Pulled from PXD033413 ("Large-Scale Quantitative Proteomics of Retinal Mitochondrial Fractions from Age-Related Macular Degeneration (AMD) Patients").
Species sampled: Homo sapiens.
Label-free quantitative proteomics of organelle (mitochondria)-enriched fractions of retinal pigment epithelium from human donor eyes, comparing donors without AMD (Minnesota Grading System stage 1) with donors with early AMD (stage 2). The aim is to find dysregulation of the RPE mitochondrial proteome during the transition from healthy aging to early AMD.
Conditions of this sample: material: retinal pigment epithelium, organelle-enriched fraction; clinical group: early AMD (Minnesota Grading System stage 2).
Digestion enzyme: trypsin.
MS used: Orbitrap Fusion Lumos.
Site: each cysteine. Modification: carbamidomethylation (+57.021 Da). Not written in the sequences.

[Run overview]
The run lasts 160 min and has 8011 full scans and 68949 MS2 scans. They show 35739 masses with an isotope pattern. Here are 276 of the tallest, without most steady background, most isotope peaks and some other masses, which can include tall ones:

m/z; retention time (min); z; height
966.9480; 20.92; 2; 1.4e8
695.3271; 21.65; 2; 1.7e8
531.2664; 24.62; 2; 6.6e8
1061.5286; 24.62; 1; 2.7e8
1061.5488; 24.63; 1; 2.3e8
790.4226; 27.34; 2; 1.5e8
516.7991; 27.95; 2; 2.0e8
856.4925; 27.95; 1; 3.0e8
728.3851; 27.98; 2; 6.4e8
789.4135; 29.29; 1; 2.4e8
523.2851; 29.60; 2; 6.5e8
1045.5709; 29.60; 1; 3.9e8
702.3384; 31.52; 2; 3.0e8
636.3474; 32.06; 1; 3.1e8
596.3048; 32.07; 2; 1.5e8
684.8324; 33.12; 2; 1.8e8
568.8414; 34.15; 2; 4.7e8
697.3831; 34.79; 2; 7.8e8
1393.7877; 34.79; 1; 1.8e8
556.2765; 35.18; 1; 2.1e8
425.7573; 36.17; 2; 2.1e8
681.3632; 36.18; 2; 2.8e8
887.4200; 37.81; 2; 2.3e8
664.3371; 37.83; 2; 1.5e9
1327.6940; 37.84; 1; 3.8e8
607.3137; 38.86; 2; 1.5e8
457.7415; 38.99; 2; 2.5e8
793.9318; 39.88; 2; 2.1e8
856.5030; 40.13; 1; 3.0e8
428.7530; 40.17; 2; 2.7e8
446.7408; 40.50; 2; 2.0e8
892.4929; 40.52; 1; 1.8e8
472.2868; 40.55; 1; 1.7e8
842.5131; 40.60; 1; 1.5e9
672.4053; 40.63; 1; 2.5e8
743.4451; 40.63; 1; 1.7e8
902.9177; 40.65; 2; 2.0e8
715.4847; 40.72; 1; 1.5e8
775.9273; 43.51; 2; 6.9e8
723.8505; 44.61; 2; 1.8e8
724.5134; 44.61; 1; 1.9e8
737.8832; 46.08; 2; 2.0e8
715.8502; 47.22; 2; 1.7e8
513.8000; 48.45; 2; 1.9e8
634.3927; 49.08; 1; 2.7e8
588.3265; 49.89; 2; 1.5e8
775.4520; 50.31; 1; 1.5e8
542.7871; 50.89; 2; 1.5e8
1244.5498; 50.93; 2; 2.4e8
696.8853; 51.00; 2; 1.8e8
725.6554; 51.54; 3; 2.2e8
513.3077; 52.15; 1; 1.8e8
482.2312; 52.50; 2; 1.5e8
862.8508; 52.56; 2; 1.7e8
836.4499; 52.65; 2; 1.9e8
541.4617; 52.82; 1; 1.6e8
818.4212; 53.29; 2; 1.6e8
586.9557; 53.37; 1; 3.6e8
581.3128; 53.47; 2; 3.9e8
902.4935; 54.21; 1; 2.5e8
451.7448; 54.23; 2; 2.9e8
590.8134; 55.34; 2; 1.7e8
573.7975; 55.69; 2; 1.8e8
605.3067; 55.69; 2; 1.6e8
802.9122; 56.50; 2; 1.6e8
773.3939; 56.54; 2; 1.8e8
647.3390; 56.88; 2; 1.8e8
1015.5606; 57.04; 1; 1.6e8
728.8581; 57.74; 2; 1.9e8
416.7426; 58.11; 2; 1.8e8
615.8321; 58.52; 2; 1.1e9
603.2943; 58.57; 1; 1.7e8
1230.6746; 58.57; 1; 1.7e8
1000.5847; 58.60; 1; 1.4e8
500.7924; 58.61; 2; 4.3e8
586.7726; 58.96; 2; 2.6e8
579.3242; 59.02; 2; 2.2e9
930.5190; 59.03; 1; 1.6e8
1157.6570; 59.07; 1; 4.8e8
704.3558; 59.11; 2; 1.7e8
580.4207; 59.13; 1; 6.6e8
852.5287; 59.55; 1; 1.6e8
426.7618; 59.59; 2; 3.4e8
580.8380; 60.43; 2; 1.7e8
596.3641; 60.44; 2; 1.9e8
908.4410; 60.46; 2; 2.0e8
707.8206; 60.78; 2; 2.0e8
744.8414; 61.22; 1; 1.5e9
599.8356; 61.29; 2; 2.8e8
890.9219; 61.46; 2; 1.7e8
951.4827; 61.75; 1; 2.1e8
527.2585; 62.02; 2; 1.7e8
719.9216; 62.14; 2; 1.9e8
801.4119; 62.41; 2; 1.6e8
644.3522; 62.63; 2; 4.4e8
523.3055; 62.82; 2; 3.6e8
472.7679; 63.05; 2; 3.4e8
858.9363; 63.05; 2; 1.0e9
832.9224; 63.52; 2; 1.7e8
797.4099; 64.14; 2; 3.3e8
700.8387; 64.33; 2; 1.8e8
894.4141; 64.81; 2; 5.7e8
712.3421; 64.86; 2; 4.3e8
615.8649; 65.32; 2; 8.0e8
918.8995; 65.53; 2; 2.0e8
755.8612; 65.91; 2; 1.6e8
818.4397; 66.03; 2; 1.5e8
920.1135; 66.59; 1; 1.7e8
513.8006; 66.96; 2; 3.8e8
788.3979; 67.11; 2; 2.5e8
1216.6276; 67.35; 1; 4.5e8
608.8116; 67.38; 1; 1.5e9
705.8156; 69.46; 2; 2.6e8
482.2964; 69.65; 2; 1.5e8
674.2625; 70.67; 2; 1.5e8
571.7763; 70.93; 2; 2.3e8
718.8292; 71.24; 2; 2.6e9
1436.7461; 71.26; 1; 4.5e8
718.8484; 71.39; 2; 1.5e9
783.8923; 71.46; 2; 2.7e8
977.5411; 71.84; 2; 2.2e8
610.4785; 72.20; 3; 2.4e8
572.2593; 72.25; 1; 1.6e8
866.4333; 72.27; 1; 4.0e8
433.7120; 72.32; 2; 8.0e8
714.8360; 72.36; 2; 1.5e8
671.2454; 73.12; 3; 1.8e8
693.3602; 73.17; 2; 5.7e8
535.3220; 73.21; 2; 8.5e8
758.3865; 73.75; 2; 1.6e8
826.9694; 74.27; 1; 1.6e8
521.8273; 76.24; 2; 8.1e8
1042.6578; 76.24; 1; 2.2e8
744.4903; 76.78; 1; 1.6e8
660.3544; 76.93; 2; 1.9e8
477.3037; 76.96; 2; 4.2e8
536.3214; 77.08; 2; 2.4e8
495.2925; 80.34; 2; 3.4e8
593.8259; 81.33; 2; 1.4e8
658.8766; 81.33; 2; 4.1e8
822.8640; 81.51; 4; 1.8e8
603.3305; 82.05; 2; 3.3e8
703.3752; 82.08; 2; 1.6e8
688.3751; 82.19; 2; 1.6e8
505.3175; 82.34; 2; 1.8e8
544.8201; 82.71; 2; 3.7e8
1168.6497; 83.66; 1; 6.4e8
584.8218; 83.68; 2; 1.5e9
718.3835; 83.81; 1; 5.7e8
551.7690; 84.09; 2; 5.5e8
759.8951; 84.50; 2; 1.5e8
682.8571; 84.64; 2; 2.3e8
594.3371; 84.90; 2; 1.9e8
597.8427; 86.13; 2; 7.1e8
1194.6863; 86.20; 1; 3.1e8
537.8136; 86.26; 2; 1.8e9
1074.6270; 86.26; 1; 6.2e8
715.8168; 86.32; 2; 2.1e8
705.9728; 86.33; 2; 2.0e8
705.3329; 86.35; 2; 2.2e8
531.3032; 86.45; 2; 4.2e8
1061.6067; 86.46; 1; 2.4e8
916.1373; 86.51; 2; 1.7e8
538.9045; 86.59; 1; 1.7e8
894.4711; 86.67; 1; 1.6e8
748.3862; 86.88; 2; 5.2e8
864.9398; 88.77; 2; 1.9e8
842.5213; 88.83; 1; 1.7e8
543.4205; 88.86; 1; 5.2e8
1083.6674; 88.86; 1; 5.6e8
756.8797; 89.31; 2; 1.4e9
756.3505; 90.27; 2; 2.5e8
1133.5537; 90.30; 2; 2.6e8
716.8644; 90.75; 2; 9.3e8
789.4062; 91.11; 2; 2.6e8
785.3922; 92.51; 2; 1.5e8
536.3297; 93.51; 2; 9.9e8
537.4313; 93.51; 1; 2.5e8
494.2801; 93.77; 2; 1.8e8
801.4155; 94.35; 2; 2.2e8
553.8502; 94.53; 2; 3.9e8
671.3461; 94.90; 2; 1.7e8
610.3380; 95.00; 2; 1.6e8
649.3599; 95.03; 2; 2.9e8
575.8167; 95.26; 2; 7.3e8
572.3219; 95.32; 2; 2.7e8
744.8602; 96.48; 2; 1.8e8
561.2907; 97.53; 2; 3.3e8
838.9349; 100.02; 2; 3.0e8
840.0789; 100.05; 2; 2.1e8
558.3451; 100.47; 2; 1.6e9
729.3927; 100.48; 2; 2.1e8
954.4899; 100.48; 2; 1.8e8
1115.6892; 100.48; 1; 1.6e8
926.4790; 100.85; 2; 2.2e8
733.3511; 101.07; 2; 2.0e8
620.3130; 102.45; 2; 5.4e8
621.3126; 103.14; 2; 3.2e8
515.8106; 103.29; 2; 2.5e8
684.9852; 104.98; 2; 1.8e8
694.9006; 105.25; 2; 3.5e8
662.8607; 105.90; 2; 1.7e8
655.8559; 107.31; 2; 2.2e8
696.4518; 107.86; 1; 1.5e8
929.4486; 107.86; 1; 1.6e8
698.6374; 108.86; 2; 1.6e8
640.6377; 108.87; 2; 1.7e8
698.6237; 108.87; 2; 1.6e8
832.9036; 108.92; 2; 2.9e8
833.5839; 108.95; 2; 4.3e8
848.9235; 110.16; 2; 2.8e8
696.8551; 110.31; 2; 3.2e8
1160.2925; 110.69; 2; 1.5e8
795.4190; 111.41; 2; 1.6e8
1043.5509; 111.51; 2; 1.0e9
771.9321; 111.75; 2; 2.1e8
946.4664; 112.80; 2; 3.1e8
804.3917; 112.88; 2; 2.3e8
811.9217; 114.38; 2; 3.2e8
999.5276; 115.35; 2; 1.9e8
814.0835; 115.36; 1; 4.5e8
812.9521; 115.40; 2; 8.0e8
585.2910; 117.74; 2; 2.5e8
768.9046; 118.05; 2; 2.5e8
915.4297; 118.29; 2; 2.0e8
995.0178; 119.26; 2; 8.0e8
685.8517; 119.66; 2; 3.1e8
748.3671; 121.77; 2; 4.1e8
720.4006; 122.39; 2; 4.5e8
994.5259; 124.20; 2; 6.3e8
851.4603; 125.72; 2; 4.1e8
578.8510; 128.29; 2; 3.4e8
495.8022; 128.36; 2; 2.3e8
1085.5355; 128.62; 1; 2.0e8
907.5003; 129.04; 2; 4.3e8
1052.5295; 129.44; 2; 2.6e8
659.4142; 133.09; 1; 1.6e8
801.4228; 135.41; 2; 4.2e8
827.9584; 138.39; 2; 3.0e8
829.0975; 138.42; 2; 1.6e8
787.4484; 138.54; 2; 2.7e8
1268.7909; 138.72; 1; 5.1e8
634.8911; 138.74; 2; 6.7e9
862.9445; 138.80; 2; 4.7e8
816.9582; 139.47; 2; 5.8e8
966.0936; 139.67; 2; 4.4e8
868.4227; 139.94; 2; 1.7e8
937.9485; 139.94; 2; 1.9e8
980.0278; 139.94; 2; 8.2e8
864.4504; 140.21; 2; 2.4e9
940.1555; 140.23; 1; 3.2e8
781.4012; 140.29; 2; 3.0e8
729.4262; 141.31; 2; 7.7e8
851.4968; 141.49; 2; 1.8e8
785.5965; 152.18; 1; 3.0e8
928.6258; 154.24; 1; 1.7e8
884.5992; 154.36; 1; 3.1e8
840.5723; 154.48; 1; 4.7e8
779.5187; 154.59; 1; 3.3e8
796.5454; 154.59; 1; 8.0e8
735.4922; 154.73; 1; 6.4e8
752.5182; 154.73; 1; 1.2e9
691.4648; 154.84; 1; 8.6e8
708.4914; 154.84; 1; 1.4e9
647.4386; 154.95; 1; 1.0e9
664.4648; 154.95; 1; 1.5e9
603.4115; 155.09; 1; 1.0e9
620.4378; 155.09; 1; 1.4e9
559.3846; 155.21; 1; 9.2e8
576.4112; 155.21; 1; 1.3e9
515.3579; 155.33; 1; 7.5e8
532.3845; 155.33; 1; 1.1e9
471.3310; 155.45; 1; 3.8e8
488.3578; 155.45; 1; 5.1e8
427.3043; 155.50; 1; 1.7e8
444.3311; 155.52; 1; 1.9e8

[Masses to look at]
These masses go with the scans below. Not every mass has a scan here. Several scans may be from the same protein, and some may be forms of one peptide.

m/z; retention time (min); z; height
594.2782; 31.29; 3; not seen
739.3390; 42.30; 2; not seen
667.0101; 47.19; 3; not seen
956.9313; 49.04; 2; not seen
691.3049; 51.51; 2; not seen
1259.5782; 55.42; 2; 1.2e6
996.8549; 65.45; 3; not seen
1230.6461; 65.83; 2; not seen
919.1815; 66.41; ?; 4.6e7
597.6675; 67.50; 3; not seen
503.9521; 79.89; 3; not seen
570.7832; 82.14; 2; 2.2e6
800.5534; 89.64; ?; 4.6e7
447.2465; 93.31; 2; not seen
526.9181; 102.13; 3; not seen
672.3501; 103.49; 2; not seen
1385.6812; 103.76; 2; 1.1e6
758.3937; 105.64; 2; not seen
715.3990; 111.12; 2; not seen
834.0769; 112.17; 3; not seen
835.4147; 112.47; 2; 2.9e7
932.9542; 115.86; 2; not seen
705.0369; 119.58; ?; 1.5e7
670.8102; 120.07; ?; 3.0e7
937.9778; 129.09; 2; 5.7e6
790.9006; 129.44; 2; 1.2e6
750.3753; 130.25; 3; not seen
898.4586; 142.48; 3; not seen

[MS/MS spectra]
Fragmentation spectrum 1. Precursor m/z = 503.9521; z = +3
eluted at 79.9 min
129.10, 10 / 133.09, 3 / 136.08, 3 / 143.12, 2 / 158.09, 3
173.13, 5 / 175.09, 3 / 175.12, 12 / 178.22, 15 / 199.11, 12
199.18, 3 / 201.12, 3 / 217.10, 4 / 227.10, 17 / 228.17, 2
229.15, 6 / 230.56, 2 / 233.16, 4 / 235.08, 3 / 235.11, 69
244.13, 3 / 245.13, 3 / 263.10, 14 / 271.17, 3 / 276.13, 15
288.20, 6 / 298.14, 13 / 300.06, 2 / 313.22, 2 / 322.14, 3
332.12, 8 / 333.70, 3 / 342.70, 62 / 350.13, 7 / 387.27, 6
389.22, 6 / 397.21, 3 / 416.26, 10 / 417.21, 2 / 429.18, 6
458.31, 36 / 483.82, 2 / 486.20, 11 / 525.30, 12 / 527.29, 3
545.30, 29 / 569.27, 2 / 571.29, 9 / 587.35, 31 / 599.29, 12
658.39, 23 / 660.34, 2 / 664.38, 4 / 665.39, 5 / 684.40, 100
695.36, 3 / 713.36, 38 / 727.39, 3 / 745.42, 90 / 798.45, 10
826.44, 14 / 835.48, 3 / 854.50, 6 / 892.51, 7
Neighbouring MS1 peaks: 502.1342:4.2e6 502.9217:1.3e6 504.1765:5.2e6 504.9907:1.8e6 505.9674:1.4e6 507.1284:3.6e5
What it could be:
#1 KVPEAMGLPEAVLR (firm)
Protein: Inositol 1,4,5-trisphosphate receptor-interacting protein (ITPRIP, Q8IWB1)
Ion assignments: y1 (175.12), y2 (288.20), y3 (387.27), y4 (458.31), y5 (587.35), y6 (684.40), y6 2+ (342.70), y8 (854.50), b2 (228.17), b5 (525.30), b7 (713.36), b8 (826.44), y1-NH3 (158.09), y2-NH3 (271.17), y6-H2O 2+ (333.70), b7-H2O (695.36), a8 (798.45), int(PE-CO) (199.11), int(PE) (227.10), int(PEA) (298.14), int(VPEA) (397.21), int(PEAM) (429.18), int(PEAMG) (486.20), int(PEAMGL) (599.29)

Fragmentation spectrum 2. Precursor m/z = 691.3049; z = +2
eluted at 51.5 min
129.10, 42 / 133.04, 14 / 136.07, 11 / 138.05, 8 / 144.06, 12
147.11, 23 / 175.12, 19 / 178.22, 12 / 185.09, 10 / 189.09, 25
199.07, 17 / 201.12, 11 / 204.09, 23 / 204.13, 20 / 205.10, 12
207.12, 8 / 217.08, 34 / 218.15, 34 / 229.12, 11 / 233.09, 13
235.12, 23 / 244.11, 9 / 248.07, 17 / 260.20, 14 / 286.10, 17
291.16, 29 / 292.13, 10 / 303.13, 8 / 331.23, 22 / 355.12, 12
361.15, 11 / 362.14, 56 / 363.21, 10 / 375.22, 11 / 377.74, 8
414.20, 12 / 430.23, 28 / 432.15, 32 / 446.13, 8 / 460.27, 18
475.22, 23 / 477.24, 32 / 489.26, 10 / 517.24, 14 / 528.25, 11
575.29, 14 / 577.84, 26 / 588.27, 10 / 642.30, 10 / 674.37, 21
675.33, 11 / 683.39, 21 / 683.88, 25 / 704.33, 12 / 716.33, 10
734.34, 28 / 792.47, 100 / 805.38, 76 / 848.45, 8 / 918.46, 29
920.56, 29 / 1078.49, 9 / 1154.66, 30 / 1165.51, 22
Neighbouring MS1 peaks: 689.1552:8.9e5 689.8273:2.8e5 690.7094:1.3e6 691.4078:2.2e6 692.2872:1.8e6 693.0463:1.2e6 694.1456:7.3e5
What it could be:
#1 DTSCLAEQWSGK (firm)
Protein: Protein canopy homolog 3 (CNPY3, Q9BT09)
Ion assignments: y1 (147.11), y2 (204.13), y3 (291.16), y4 (477.24), y6 (734.34), y7 (805.38), y8 (918.46), y9 (1078.49), y10 (1165.51), b2 (217.08), y1-H2O (129.10), y5-NH3 (588.27), y6-H2O (716.33), b2-H2O (199.07), b3-H2O (286.10), b4-H2O (446.13), a2 (189.09), int(SCL) (361.15), imm C(cam) (133.04)

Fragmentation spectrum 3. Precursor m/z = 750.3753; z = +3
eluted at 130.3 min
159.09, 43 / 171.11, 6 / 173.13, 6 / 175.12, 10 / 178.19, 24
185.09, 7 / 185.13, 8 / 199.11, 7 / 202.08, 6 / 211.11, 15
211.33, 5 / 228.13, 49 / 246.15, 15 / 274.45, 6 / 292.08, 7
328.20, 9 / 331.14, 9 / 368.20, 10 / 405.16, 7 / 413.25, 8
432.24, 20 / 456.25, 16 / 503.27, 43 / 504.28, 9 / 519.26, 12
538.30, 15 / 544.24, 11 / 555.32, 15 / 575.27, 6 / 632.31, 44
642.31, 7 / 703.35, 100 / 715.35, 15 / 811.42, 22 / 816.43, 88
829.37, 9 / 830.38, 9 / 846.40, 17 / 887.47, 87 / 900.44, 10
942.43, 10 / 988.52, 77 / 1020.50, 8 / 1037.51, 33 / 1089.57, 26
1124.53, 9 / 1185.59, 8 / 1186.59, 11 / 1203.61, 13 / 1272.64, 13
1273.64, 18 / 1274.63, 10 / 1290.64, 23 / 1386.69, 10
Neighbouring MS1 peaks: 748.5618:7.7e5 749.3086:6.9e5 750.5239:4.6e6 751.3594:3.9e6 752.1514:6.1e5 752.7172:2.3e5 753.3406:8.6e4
What it could be:
#1 VQR(+0.98)AVCMLSNTTAIAEAWAR (good)
Protein: Tubulin alpha-1A chain (TUBA1A, Q71U36) (or a close relative)
Ion assignments: y1 (175.12), y2 (246.15), y3 (432.24), y4 (503.27), y5 (632.31), y6 (703.35), y7 (816.43), y8 (887.47), y9 (988.52), y10 (1089.57), y11 (1203.61), y12 (1290.64), b2 (228.13), b4 (456.25), b5 (555.32), b6 (715.35), b7 (846.40), y11-H2O (1185.59), y11-NH3 (1186.59), y12-H2O (1272.64), y13-NH3 (1386.69), b2-NH3 (211.11), b5-NH3 (538.30), b7-NH3 (829.37), b17-H2O 2+ (900.44), int(AV) (171.11), int(AI) (185.13), int(SN) (202.08), int(CM) (292.08), int(R(+0.98)AV) (328.20), int(AVC) (331.14), int(CML) (405.16), imm W (159.09), y12-H2O isotope (1273.64)

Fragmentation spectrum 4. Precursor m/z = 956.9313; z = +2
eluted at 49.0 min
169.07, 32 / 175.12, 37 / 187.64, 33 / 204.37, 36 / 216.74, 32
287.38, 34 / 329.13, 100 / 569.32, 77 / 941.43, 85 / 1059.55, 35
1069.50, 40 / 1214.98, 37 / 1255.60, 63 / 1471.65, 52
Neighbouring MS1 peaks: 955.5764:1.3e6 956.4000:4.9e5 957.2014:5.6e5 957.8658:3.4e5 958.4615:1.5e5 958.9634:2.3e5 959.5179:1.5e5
What it could be:
#1 APCITDWQQEDGTVHR (good)
Protein: Interleukin-6 receptor subunit beta (IL6ST, P40189)
Ion assignments: y1 (175.12), y5 (569.32), y8 (941.43), y9 (1069.50), y10 (1255.60), y12 (1471.65), b3 (329.13)

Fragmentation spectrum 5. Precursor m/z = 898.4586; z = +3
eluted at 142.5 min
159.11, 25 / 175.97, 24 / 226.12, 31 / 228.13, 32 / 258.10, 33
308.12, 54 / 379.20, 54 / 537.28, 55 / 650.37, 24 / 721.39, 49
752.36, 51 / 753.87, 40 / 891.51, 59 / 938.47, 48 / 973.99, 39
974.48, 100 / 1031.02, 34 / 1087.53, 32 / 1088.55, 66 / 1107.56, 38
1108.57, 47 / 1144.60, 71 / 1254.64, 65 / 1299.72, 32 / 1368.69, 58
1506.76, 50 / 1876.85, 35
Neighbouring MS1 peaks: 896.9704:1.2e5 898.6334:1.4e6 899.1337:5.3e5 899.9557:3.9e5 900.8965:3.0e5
What it could be:
#1 VSGYLNLAADLAHNFTDGLAIGASFR (good)
Protein: Zinc transporter SLC39A7 (SLC39A7, Q92504)
Ion assignments: y5 (537.28), y6 (650.37), y7 (721.39), y9 (891.51), y11 (1107.56), y12 (1254.64), y13 (1368.69), y18 2+ (938.47), y19 2+ (973.99), y21 2+ (1087.53), b3-H2O (226.12), a2 (159.11), int(LN) (228.13), int(SGY) (308.12), y11 isotope (1108.57)

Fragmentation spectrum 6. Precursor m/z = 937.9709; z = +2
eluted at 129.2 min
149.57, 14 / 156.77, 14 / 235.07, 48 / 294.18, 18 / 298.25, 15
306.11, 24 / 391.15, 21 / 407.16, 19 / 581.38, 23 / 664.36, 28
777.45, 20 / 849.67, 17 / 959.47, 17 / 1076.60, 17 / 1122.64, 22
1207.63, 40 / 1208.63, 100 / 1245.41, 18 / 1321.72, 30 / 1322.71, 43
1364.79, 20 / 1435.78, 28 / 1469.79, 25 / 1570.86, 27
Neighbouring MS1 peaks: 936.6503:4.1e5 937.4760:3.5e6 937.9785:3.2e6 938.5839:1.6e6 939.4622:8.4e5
What it could be:
#1 M(+15.99)SATFIGNSTAIQELFK selected as M+1 (fair)
Protein: Tubulin beta-4B chain (TUBB4B, P68371) (or a close relative), if the peptide is right
Ion assignments: y2 (294.18), y5 (664.36), y6 (777.45), y11 (1207.63), b2 (235.07), b3 (306.11), b4 (407.16), y11 isotope (1208.63)

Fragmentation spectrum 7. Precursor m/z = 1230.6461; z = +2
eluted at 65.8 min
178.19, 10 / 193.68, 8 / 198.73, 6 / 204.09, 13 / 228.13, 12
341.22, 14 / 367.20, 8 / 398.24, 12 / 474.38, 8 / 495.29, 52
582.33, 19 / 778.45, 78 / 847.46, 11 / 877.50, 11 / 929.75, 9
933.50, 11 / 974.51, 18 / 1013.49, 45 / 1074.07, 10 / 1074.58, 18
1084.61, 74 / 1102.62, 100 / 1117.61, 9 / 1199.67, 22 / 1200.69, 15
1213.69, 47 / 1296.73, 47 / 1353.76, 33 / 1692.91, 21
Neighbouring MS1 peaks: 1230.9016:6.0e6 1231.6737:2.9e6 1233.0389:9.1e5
What it could be:
#1 NLSPTPASPNQGPPPQVPVSPGPPK (firm)
Protein: Endoplasmic reticulum junction formation protein lunapark (LNPK, Q9C0E8)
Ion assignments: y3 (341.22), y4 (398.24), y5 (495.29), y6 (582.33), y8 (778.45), y9 (877.50), y11 (1102.62), y12 (1199.67), y13 (1296.73), y14 (1353.76), y17 (1692.91), y20 2+ (974.51), b2 (228.13), y11-H2O (1084.61), int(PTPA) (367.20)

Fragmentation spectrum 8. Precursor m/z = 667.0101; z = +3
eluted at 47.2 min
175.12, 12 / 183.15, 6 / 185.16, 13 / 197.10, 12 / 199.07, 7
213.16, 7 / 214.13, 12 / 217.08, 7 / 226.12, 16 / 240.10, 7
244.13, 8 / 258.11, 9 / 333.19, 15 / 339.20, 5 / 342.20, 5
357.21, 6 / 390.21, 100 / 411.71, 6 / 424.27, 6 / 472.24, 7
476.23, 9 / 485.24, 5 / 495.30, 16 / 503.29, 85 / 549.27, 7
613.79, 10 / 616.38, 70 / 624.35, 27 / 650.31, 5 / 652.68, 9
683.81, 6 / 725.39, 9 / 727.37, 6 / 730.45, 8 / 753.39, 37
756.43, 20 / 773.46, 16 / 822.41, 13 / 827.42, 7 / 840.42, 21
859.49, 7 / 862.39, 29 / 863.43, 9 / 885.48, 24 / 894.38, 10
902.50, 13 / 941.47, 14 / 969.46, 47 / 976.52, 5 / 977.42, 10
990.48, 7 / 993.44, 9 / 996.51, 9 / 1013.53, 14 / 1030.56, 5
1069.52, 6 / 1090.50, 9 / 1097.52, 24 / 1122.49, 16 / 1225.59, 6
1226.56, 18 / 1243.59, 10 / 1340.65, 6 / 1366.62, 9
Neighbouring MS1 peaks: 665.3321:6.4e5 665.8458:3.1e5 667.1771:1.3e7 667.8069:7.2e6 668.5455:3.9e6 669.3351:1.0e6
What it could be:
#1 GRPLAEESEQER(+0.98)LLGGTR (good)
Protein: Solute carrier family 35 member F6 (SLC35F6, Q8N357)
Ion assignments: y1 (175.12), y3 (333.19), y4 (390.21), y5 (503.29), y6 (616.38), y7 (773.46), y8 (902.50), y9 (1030.56), b2 (214.13), b4 (424.27), b5 (495.30), b6 (624.35), b7 (753.39), b8 (840.42), b9 (969.46), b9 2+ (485.24), b10 (1097.52), b10 2+ (549.27), b11 (1226.56), b11 2+ (613.79), y7-NH3 (756.43), y8-NH3 (885.48), y9-NH3 (1013.53), b2-NH3 (197.10), b8-H2O (822.41), b8-H2O 2+ (411.71), b9-H2O 2+ (476.23), b12-NH3 (1366.62), b12-NH3 2+ (683.81), a7 (725.39), a9 (941.47), a10 (1069.52), int(ES-H2O) (199.07), int(ES) (217.08), int(EQ-H2O) (240.10), int(EQ) (258.11)

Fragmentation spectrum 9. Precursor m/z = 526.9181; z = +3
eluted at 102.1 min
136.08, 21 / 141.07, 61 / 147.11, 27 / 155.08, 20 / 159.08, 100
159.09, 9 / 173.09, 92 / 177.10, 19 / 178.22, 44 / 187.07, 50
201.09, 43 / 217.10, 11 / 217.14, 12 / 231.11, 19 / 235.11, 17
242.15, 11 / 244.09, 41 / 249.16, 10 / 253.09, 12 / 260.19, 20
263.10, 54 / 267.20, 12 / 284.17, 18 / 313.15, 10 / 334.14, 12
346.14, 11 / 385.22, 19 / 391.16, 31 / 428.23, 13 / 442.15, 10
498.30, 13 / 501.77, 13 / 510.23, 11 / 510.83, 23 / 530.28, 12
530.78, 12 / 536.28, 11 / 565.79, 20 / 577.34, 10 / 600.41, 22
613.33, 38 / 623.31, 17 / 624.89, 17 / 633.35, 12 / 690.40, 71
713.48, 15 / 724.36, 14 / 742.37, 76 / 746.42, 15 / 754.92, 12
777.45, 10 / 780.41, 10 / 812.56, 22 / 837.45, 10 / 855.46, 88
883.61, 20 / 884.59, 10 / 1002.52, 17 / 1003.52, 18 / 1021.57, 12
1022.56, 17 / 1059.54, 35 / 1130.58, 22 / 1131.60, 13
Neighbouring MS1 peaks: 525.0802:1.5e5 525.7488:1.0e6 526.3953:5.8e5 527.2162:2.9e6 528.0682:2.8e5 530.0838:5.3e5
What it could be:
#1 GEFDAGFIEDLTHK (firm)
Protein: Centrosomal protein CCDC61 (CCDC61, Q9Y6R9)
Ion assignments: y1 (147.11), y2 (284.17), y3 (385.22), y4 (498.30), y5 (613.33), y6 (742.37), y7 (855.46), y7 2+ (428.23), y8 (1002.52), y8 2+ (501.77), y9 (1059.54), y9 2+ (530.28), y10 (1130.58), y10 2+ (565.79), y11 2+ (623.31), b2 (187.07), b3 (334.14), y6-H2O (724.36), y7-H2O (837.45), a2 (159.08), int(DAG) (244.09), int(FDAG) (391.16), y9 2+ isotope (530.78), y8 isotope (1003.52)

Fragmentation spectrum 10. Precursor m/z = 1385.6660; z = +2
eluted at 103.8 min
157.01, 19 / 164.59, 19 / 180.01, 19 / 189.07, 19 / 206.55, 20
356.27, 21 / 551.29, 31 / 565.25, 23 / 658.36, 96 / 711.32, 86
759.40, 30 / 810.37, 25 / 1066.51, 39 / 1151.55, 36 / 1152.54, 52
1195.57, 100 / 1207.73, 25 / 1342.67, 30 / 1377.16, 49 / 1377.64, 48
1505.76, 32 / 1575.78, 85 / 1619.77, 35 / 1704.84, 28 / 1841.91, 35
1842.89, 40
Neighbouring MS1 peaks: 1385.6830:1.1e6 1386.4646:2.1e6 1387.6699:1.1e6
What it could be:
#1 CKPVN(-17.03)TFVHEPLVDVQNVCFQEK (speculative)
Protein: Ribonuclease pancreatic (RNASE1, P07998), if the peptide is right
Ion assignments: y4 (551.29), y5 (711.32), y6 (810.37), y9 (1151.55), y13 (1575.78), y14 (1704.84), y15 (1841.91), b9 (1066.51), b10 (1195.57), b14 (1619.77), b5-NH3 (565.25), prec-NH3 2+ (1377.16)

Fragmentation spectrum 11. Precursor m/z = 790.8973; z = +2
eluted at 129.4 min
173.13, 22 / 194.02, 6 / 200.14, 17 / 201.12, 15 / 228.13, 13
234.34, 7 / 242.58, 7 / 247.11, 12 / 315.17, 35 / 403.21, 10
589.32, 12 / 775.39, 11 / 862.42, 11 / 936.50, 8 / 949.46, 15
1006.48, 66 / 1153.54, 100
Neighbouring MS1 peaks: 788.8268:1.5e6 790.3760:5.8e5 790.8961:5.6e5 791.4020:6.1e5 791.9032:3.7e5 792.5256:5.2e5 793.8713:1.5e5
What it could be:
#1 SLNIFGSSWSVRPM (firm)
Protein: V-type proton ATPase 116 kDa subunit a 1 (ATP6V0A1, Q93050)
Ion assignments: y2 (247.11), y3 (403.21), y5 (589.32), y6 (775.39), y7 (862.42), y8 (949.46), y9 (1006.48), y10 (1153.54), b2 (201.12), b3 (315.17), a2 (173.13), int(LN-CO) (200.14), int(LN) (228.13)

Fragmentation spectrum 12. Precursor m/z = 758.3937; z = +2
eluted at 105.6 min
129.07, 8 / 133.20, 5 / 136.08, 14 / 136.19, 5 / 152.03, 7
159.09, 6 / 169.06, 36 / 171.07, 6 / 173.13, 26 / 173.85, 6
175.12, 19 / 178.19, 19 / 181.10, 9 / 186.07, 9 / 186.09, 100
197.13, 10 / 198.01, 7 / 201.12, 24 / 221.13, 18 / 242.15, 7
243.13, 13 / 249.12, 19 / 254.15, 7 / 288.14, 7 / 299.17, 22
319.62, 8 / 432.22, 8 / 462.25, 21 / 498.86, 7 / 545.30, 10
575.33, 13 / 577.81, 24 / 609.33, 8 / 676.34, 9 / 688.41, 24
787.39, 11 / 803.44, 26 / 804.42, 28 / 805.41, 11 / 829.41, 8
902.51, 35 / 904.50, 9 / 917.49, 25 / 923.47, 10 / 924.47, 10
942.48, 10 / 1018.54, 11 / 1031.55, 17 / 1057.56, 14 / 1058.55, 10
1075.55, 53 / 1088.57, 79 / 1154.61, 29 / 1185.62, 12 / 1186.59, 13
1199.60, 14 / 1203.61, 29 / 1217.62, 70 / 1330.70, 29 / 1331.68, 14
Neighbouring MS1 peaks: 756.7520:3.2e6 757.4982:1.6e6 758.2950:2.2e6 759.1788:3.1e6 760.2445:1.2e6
What it could be:
#1 GQIEGEVDLIGMVR (firm)
Protein: Surfeit locus protein 1 (SURF1, Q15526)
Ion assignments: y1 (175.12), y4 (462.25), y5 (575.33), y6 (688.41), y7 (803.44), y8 (902.51), y9 (1031.55), y10 (1088.57), y11 (1217.62), y12 (1330.70), b2 (186.09), b3 (299.17), y11-H2O (1199.60), b2-NH3 (169.06), int(QI) (242.15), int(IE) (243.13), int(GMV) (288.14)
Further peaks fit a co-eluting peptide: SLLQGTIQMIQER (2+), giving b2 (201.12), y3 (432.22), y4 (545.30), y5 (676.34), y7 (917.49), y9 (1075.55), y10 (1203.61)

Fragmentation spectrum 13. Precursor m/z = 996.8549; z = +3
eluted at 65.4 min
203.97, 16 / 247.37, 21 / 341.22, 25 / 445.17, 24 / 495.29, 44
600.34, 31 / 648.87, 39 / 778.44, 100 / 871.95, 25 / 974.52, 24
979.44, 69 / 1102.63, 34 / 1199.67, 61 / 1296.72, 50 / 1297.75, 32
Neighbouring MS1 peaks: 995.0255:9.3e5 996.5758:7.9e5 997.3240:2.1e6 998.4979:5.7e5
What it could be:
#1 TAAQRN(+0.98)LSPTPASPNQGPPPQVPVSPGPPK (tentative)
#2 TAAQRNLSPTPASPN(+0.98)QGPPPQVPVSPGPPK (speculative)
#3 TAAQ(+0.98)RNLSPTPASPNQGPPPQVPVSPGPPK (speculative)
Protein: Endoplasmic reticulum junction formation protein lunapark (LNPK, Q9C0E8), if the peptide is right
Ion assignments, taking the likeliest candidate: y3 (341.22), y5 (495.29), y8 (778.44), y11 (1102.63), y12 (1199.67), y12 2+ (600.34), y13 (1296.72), y13 2+ (648.87), y20 2+ (974.52)

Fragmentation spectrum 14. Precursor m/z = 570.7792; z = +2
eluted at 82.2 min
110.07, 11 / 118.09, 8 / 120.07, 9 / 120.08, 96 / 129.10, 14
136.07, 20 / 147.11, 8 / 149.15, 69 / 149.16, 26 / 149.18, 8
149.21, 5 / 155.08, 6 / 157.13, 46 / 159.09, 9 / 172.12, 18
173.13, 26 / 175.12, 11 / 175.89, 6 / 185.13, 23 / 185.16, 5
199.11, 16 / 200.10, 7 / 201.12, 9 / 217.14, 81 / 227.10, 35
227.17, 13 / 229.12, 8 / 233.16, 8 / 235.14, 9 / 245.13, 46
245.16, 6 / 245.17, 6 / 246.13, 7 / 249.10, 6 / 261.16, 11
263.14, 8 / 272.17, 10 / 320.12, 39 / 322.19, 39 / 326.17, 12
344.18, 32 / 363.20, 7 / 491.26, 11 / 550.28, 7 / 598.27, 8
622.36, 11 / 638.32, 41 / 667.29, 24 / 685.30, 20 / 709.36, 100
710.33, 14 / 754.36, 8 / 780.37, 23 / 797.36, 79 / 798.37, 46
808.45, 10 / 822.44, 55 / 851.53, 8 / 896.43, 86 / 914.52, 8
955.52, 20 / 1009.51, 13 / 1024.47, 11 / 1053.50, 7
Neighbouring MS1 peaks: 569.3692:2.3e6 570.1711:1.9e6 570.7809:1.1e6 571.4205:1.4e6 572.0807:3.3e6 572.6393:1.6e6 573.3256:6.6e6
What it could be:
#1 MLVSCIDFR (firm)
Protein: Mitochondrial enolase superfamily member 1 (ENOSF1, Q7L5Y1)
Ion assignments: y1 (175.12), y2 (322.19), y5 (710.33), y6 (797.36), y7 (896.43), y8 (1009.51), b2 (245.13), a2 (217.14), imm F (120.08)

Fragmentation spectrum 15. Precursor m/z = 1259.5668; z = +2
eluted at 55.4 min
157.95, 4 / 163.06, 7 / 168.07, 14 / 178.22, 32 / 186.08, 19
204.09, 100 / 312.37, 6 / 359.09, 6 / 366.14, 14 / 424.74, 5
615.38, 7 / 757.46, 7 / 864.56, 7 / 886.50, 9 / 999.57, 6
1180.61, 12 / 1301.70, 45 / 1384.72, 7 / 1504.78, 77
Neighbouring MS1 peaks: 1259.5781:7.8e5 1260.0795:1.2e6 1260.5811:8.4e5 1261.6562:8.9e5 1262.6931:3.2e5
What it could be:
#1 N(+1216.42)STIEAANLAGLK (good)
Protein: Heat shock 70 kDa protein 13 (HSPA13, P48723)
Ion assignments: y6 (615.38), y8 (757.46), y9 (886.50), y10 (999.57), oxonium HexNAc-2H2O (168.07), oxonium HexNAc-H2O (186.08), oxonium HexNAc (204.09), oxonium HexHexNAc (366.14), Y0 (1301.70), Y1 (1504.78)

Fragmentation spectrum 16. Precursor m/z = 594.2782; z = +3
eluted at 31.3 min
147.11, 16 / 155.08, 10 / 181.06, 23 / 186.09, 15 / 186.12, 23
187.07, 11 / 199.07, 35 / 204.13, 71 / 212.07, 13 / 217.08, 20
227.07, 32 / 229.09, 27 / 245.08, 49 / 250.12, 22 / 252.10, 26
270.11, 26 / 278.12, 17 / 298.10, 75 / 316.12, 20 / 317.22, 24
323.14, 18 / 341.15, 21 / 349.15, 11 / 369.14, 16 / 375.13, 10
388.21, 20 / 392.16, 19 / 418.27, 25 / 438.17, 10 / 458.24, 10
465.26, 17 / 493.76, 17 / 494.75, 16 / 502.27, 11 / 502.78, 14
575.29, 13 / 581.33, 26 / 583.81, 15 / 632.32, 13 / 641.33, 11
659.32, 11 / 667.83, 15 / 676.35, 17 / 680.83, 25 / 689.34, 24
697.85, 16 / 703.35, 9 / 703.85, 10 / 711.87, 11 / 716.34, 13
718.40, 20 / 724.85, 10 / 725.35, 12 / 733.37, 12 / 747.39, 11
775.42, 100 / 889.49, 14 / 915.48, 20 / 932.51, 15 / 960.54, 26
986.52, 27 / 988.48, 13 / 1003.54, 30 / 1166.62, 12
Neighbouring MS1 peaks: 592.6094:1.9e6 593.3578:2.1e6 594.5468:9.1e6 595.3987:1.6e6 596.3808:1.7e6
What it could be:
#1 EDAANNYAR(+0.98)GHYTIGK (good)
Protein: Tubulin alpha-1A chain (TUBA1A, Q71U36) (or a close relative)
Ion assignments: y1 (147.11), y2 (204.13), y3 (317.22), y4 (418.27), y5 (581.33), y6 (718.40), y7 (775.42), y7 2+ (388.21), y8 (932.51), y9 (1003.54), y9 2+ (502.27), y10 2+ (583.81), y12 2+ (697.85), y13 2+ (733.37), b2 (245.08), b3 (316.12), y2-H2O (186.12), y8-NH3 (915.48), y8-NH3 2+ (458.24), y9-NH3 (986.52), y9-NH3 2+ (493.76), y10-NH3 2+ (575.29), y11-NH3 2+ (632.32), y12-NH3 2+ (689.34), y13-NH3 2+ (724.85), b2-H2O (227.07), b3-H2O (298.10), b4-H2O (369.14), a2 (217.08), int(AN) (186.09), int(DA) (187.07), int(NN) (229.09), int(NY-CO) (250.12), int(NY) (278.12), int(NYA) (349.15), int(NNY) (392.16), y9 2+ isotope (502.78), y13-NH3 2+ isotope (725.35)

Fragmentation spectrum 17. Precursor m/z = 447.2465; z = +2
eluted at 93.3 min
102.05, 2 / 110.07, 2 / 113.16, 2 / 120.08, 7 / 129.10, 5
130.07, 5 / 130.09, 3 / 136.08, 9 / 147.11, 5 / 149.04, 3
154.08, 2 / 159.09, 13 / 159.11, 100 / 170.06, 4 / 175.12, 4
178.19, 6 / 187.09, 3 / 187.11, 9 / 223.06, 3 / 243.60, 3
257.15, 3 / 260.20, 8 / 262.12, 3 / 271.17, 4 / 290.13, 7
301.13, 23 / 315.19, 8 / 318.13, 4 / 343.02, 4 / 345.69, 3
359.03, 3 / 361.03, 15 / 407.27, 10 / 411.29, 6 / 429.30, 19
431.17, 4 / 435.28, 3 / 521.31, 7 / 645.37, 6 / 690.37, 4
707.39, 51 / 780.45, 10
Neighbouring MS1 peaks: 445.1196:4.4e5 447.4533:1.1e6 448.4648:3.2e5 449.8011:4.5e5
What it could be:
#1 SVWNFLK (firm)
Protein: Peroxisomal biogenesis factor 3 (PEX3, P56589)
Ion assignments: y1 (147.11), y2 (260.20), y3 (407.27), y4 (521.31), y5 (707.39), b2 (187.11), y1-H2O (129.10), y1-NH3 (130.09), y5-NH3 (690.37), y5-NH3 2+ (345.69), a2 (159.11), int(NF) (262.12), int(WN) (301.13), imm F (120.08), imm W (159.09)

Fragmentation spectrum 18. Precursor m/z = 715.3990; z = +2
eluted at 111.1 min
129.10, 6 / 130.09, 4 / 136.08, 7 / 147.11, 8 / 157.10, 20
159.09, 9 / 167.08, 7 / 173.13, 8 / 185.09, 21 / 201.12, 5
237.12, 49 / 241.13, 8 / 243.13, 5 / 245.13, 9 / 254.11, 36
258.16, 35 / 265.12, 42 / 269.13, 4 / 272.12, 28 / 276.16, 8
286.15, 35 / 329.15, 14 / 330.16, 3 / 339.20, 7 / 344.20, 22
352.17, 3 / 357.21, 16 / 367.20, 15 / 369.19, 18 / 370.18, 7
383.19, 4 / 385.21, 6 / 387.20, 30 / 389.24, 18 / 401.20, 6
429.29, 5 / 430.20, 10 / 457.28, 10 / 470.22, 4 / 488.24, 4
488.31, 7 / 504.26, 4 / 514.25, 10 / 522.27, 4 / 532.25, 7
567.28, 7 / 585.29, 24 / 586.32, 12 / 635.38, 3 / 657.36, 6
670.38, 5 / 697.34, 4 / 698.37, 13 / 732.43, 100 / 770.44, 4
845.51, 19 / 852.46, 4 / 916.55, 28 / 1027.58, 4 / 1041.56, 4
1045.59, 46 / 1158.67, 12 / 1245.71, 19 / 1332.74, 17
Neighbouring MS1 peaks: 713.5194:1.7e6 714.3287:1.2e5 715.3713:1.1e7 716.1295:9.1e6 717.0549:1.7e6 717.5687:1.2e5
What it could be:
#1 PSSIEAIPFVIEK (good)
Ion assignments: y1 (147.11), y2 (276.16), y3 (389.24), y4 (488.31), y5 (635.38), y6 (732.43), y7 (845.51), y8 (916.55), y9 (1045.59), y10 (1158.67), y11 (1245.71), y12 (1332.74), b2 (185.09), b3 (272.12), b4 (385.21), b5 (514.25), b6 (585.29), b7 (698.37), b10 (1041.56), y1-H2O (129.10), y1-NH3 (130.09), y9-H2O (1027.58), b2-H2O (167.08), b3-H2O (254.11), b4-H2O (367.20), b6-H2O (567.28), a2 (157.10), a4 (357.21), a7 (670.38), int(SI-CO) (173.13), int(SI) (201.12), int(IE) (243.13), int(PF) (245.13), int(SIE) (330.16), int(PFV) (344.20), int(SIEA) (401.20), int(IPFV) (457.28)

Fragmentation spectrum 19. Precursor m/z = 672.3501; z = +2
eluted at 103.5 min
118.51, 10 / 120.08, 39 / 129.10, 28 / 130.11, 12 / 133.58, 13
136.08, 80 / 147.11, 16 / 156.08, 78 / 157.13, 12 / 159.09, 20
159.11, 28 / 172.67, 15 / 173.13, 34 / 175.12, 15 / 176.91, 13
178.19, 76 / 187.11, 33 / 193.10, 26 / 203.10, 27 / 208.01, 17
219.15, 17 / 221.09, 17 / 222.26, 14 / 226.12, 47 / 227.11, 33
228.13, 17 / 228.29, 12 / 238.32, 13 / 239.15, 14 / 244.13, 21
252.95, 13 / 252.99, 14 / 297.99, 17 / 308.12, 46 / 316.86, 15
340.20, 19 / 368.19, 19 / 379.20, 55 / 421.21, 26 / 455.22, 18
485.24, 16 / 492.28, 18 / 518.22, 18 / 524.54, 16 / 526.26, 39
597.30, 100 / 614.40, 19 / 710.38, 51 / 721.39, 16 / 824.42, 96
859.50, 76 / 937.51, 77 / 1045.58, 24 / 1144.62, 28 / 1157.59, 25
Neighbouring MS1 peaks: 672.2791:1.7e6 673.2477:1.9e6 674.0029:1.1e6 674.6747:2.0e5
What it could be:
#1 VSGYLNLAADLAH (firm)
Protein: Zinc transporter SLC39A7 (SLC39A7, Q92504)
Ion assignments: y1 (156.08), y2 (227.11), y3 (340.20), y4 (455.22), y5 (526.26), y6 (597.30), y7 (710.38), y8 (824.42), y9 (937.51), y11 (1157.59), b2 (187.11), b3 (244.13), b3-H2O (226.12), a2 (159.11), int(GY-CO) (193.10), int(GY) (221.09), int(LN) (228.13), int(SGY) (308.12), int(SGYL) (421.21), imm Y (136.08)

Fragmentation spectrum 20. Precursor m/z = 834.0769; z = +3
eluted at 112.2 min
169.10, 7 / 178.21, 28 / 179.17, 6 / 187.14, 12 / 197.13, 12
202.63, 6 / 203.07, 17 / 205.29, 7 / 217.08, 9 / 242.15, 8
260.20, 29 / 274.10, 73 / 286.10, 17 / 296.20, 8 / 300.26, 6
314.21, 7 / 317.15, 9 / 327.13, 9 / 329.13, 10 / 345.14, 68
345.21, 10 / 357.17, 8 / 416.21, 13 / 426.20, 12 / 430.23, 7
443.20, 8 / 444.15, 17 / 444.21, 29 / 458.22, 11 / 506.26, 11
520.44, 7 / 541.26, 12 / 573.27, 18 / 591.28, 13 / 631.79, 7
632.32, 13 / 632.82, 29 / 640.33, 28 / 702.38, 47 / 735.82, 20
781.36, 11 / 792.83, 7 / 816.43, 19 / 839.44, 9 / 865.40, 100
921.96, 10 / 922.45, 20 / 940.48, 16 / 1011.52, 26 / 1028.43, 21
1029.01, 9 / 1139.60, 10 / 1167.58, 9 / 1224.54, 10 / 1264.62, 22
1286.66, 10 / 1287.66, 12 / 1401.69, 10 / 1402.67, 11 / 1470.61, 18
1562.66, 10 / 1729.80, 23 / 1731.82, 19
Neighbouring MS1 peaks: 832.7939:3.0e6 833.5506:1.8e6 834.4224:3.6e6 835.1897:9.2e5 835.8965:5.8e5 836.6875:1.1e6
What it could be:
#1 SDAAVLTIPACDFQATHPVMDLK (firm)
Protein: Interleukin-6 receptor subunit beta (IL6ST, P40189)
Ion assignments: y2 (260.20), y4 (506.26), y6 (702.38), y7 (839.44), y8 (940.48), y9 (1011.52), y10 (1139.60), y11 (1286.66), y12 (1401.69), y13 2+ (781.36), y15 (1729.80), y15 2+ (865.40), y16 2+ (921.96), y18 2+ (1029.01), b2 (203.07), b3 (274.10), b4 (345.14), b5 (444.21), b4-H2O (327.13), b5-H2O (426.20), b7-H2O (640.33), a4 (317.15), a5 (416.21), int(PA) (169.10), int(PV) (197.13), int(AAV) (242.15), int(VLT-H2O) (296.20), int(VLT) (314.21), int(PAC) (329.13), int(DAAV) (357.17), int(PVMD) (443.20), int(PACD) (444.15), y11 isotope (1287.66)

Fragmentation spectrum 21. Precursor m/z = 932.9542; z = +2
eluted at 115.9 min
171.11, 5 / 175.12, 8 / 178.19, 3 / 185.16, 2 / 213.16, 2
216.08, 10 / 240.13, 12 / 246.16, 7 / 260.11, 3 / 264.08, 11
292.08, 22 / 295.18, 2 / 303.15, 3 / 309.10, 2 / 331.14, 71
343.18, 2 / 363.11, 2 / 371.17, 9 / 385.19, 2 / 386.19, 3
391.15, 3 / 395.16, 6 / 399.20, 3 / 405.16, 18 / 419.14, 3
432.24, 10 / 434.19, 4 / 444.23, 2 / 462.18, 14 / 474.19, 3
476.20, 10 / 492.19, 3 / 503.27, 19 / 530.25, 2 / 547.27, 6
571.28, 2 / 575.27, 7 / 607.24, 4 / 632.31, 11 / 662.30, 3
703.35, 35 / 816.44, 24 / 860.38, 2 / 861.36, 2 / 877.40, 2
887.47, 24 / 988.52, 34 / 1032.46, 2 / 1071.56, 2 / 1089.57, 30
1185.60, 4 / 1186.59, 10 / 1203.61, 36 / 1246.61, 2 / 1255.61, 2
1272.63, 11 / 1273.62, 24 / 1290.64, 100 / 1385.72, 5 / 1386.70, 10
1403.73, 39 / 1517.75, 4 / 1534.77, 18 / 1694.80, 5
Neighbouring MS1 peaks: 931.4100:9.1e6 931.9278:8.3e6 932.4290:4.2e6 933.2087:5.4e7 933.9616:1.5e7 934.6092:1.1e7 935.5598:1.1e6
Relative to scan 3, this peptide measures about 384.21 Da lighter. Shared peaks include that scan's y5, y6, y7, y8, y9, y10, y11 and y12. Shifted by that mass: scan 3's b5 to 171.11 (b2 here), b6 to 331.14 (b3 here), b7 to 462.18 (b4 here).
What it could be:
#1 AVCMLSNTTAIAEAWAR (firm)
Protein: Tubulin alpha-1A chain (TUBA1A, Q71U36) (or a close relative)
Ion assignments: y1 (175.12), y2 (246.16), y3 (432.24), y4 (503.27), y5 (632.31), y6 (703.35), y7 (816.44), y8 (887.47), y9 (988.52), y10 (1089.57), y11 (1203.61), y12 (1290.64), y13 (1403.73), y14 (1534.77), y15 (1694.80), b2 (171.11), b3 (331.14), b4 (462.18), b5 (575.27), b6 (662.30), b8 (877.40), y10-H2O (1071.56), y11-H2O (1185.60), y11-NH3 (1186.59), y12-H2O (1272.63), y12-NH3 (1273.62), y13-H2O (1385.72), y13-NH3 (1386.70), y14-NH3 (1517.75), a3 (303.15), a4 (434.19), a5 (547.27), int(VC) (260.11), int(CM-CO) (264.08), int(CM) (292.08), int(VCM) (391.15), int(CML) (405.16), int(CMLS) (492.19)

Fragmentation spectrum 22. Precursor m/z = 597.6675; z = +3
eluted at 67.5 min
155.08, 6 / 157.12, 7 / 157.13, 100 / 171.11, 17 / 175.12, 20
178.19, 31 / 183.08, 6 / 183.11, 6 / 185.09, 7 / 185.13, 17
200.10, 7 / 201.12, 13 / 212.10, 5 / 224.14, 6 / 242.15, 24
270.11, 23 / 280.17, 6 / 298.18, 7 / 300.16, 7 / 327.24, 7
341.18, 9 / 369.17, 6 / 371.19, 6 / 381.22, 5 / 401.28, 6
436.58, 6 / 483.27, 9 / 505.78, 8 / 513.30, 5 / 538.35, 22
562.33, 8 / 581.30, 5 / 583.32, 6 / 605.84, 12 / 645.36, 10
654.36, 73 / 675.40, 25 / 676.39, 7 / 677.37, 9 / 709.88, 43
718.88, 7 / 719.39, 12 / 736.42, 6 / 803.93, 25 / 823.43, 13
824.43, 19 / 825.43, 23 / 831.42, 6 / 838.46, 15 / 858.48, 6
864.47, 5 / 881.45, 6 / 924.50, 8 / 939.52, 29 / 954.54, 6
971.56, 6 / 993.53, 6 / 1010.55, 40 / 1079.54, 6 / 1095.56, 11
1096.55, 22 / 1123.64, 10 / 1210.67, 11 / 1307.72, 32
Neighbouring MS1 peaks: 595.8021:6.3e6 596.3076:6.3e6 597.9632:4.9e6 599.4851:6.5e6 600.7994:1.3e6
What it could be:
#1 AIGIEPSLATYHHIIR (firm)
Protein: Small ribosomal subunit protein mS39 (PTCD3, Q96EY7)
Ion assignments: y1 (175.12), y3 (401.28), y4 (538.35), y5 (675.40), y6 (838.46), y7 (939.52), y8 (1010.55), y8 2+ (505.78), y9 (1123.64), y9 2+ (562.33), y10 (1210.67), y10 2+ (605.84), y11 (1307.72), y11 2+ (654.36), y12 2+ (718.88), y14 2+ (803.93), b2 (185.13), b3 (242.15), y8-NH3 (993.53), y11-H2O 2+ (645.36), y12-H2O 2+ (709.88), b3-H2O (224.14), a2 (157.13), int(IG) (171.11), int(SL-H2O) (183.11), int(PS) (185.09), int(SL) (201.12), int(PSL-H2O) (280.17), int(PSL) (298.18), int(GIE) (300.16)

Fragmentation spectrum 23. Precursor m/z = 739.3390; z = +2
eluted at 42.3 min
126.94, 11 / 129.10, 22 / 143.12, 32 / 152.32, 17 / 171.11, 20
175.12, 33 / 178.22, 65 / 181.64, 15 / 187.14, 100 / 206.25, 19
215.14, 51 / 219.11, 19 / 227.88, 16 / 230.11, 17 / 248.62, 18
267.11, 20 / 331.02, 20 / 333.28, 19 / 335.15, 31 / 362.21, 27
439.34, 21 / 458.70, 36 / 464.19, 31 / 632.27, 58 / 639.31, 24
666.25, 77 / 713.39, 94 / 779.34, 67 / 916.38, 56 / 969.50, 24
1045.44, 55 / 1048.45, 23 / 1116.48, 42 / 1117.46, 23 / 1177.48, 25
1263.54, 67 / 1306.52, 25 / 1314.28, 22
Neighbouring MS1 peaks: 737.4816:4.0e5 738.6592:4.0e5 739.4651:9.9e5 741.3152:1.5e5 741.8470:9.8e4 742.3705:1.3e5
What it could be:
#1 TIFAEHLSDECR (firm)
Protein: Ribosomal protein uL3-like (RPL3L, Q92901)
Ion assignments: y1 (175.12), y2 (335.15), y3 (464.19), y5 (666.25), y6 (779.34), y7 (916.38), y7 2+ (458.70), y8 (1045.44), y9 (1116.48), y10 (1263.54), y10 2+ (632.27), b2 (215.14), b3 (362.21), a2 (187.14), int(FA) (219.11)

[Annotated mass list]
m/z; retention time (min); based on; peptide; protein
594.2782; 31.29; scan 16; EDAANNYAR(+0.98)GHYTIGK; TUBA1A (or a close relative)
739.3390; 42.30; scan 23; TIFAEHLSDECR; RPL3L
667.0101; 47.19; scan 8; GRPLAEESEQER(+0.98)LLGGTR; SLC35F6
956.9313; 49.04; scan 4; APCITDWQQEDGTVHR; IL6ST
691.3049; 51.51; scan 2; DTSCLAEQWSGK; CNPY3
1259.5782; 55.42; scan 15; N(+1216.42)STIEAANLAGLK; HSPA13
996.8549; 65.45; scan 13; TAAQRN(+0.98)LSPTPASPNQGPPPQVPVSPGPPK (only a guess); LNPK, if the peptide is right
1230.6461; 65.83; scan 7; NLSPTPASPNQGPPPQVPVSPGPPK; LNPK
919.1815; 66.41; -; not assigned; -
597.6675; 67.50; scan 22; AIGIEPSLATYHHIIR; PTCD3
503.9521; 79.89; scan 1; KVPEAMGLPEAVLR; ITPRIP
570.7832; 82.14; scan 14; MLVSCIDFR; ENOSF1
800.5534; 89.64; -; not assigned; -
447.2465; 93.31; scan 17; SVWNFLK; PEX3
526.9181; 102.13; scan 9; GEFDAGFIEDLTHK; CCDC61
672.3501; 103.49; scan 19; VSGYLNLAADLAH; SLC39A7
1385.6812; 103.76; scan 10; CKPVN(-17.03)TFVHEPLVDVQNVCFQEK (only a guess); RNASE1, if the peptide is right
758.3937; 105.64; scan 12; GQIEGEVDLIGMVR; SURF1
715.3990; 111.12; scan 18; PSSIEAIPFVIEK; -
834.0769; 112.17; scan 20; SDAAVLTIPACDFQATHPVMDLK; IL6ST
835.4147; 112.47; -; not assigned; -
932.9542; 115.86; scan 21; AVCMLSNTTAIAEAWAR; TUBA1A (or a close relative)
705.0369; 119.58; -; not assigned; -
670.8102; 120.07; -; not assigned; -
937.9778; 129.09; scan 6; M(+15.99)SATFIGNSTAIQELFK selected as M+1 (uncertain); TUBB4B (or a close relative), if the peptide is right
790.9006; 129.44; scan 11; SLNIFGSSWSVRPM; ATP6V0A1
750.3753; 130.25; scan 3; VQR(+0.98)AVCMLSNTTAIAEAWAR; TUBA1A (or a close relative)
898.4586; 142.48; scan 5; VSGYLNLAADLAHNFTDGLAIGASFR; SLC39A7

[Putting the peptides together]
- Scans 3, 16 and 21: 3 peptides of Tubulin alpha-1A chain (TUBA1A, Q71U36). These scans cover residues 97-112 and 371-390 of its 451 residues. Each could also come from a close relative.
- Scans 4 and 20: 2 peptides of Interleukin-6 receptor subunit beta (IL6ST, P40189). These scans cover residues 409-431 and 464-479 of its 918 residues.
- Scans 5 and 19: 2 peptides of Zinc transporter SLC39A7 (SLC39A7, Q92504). These scans cover residues 317-342 of its 469 residues.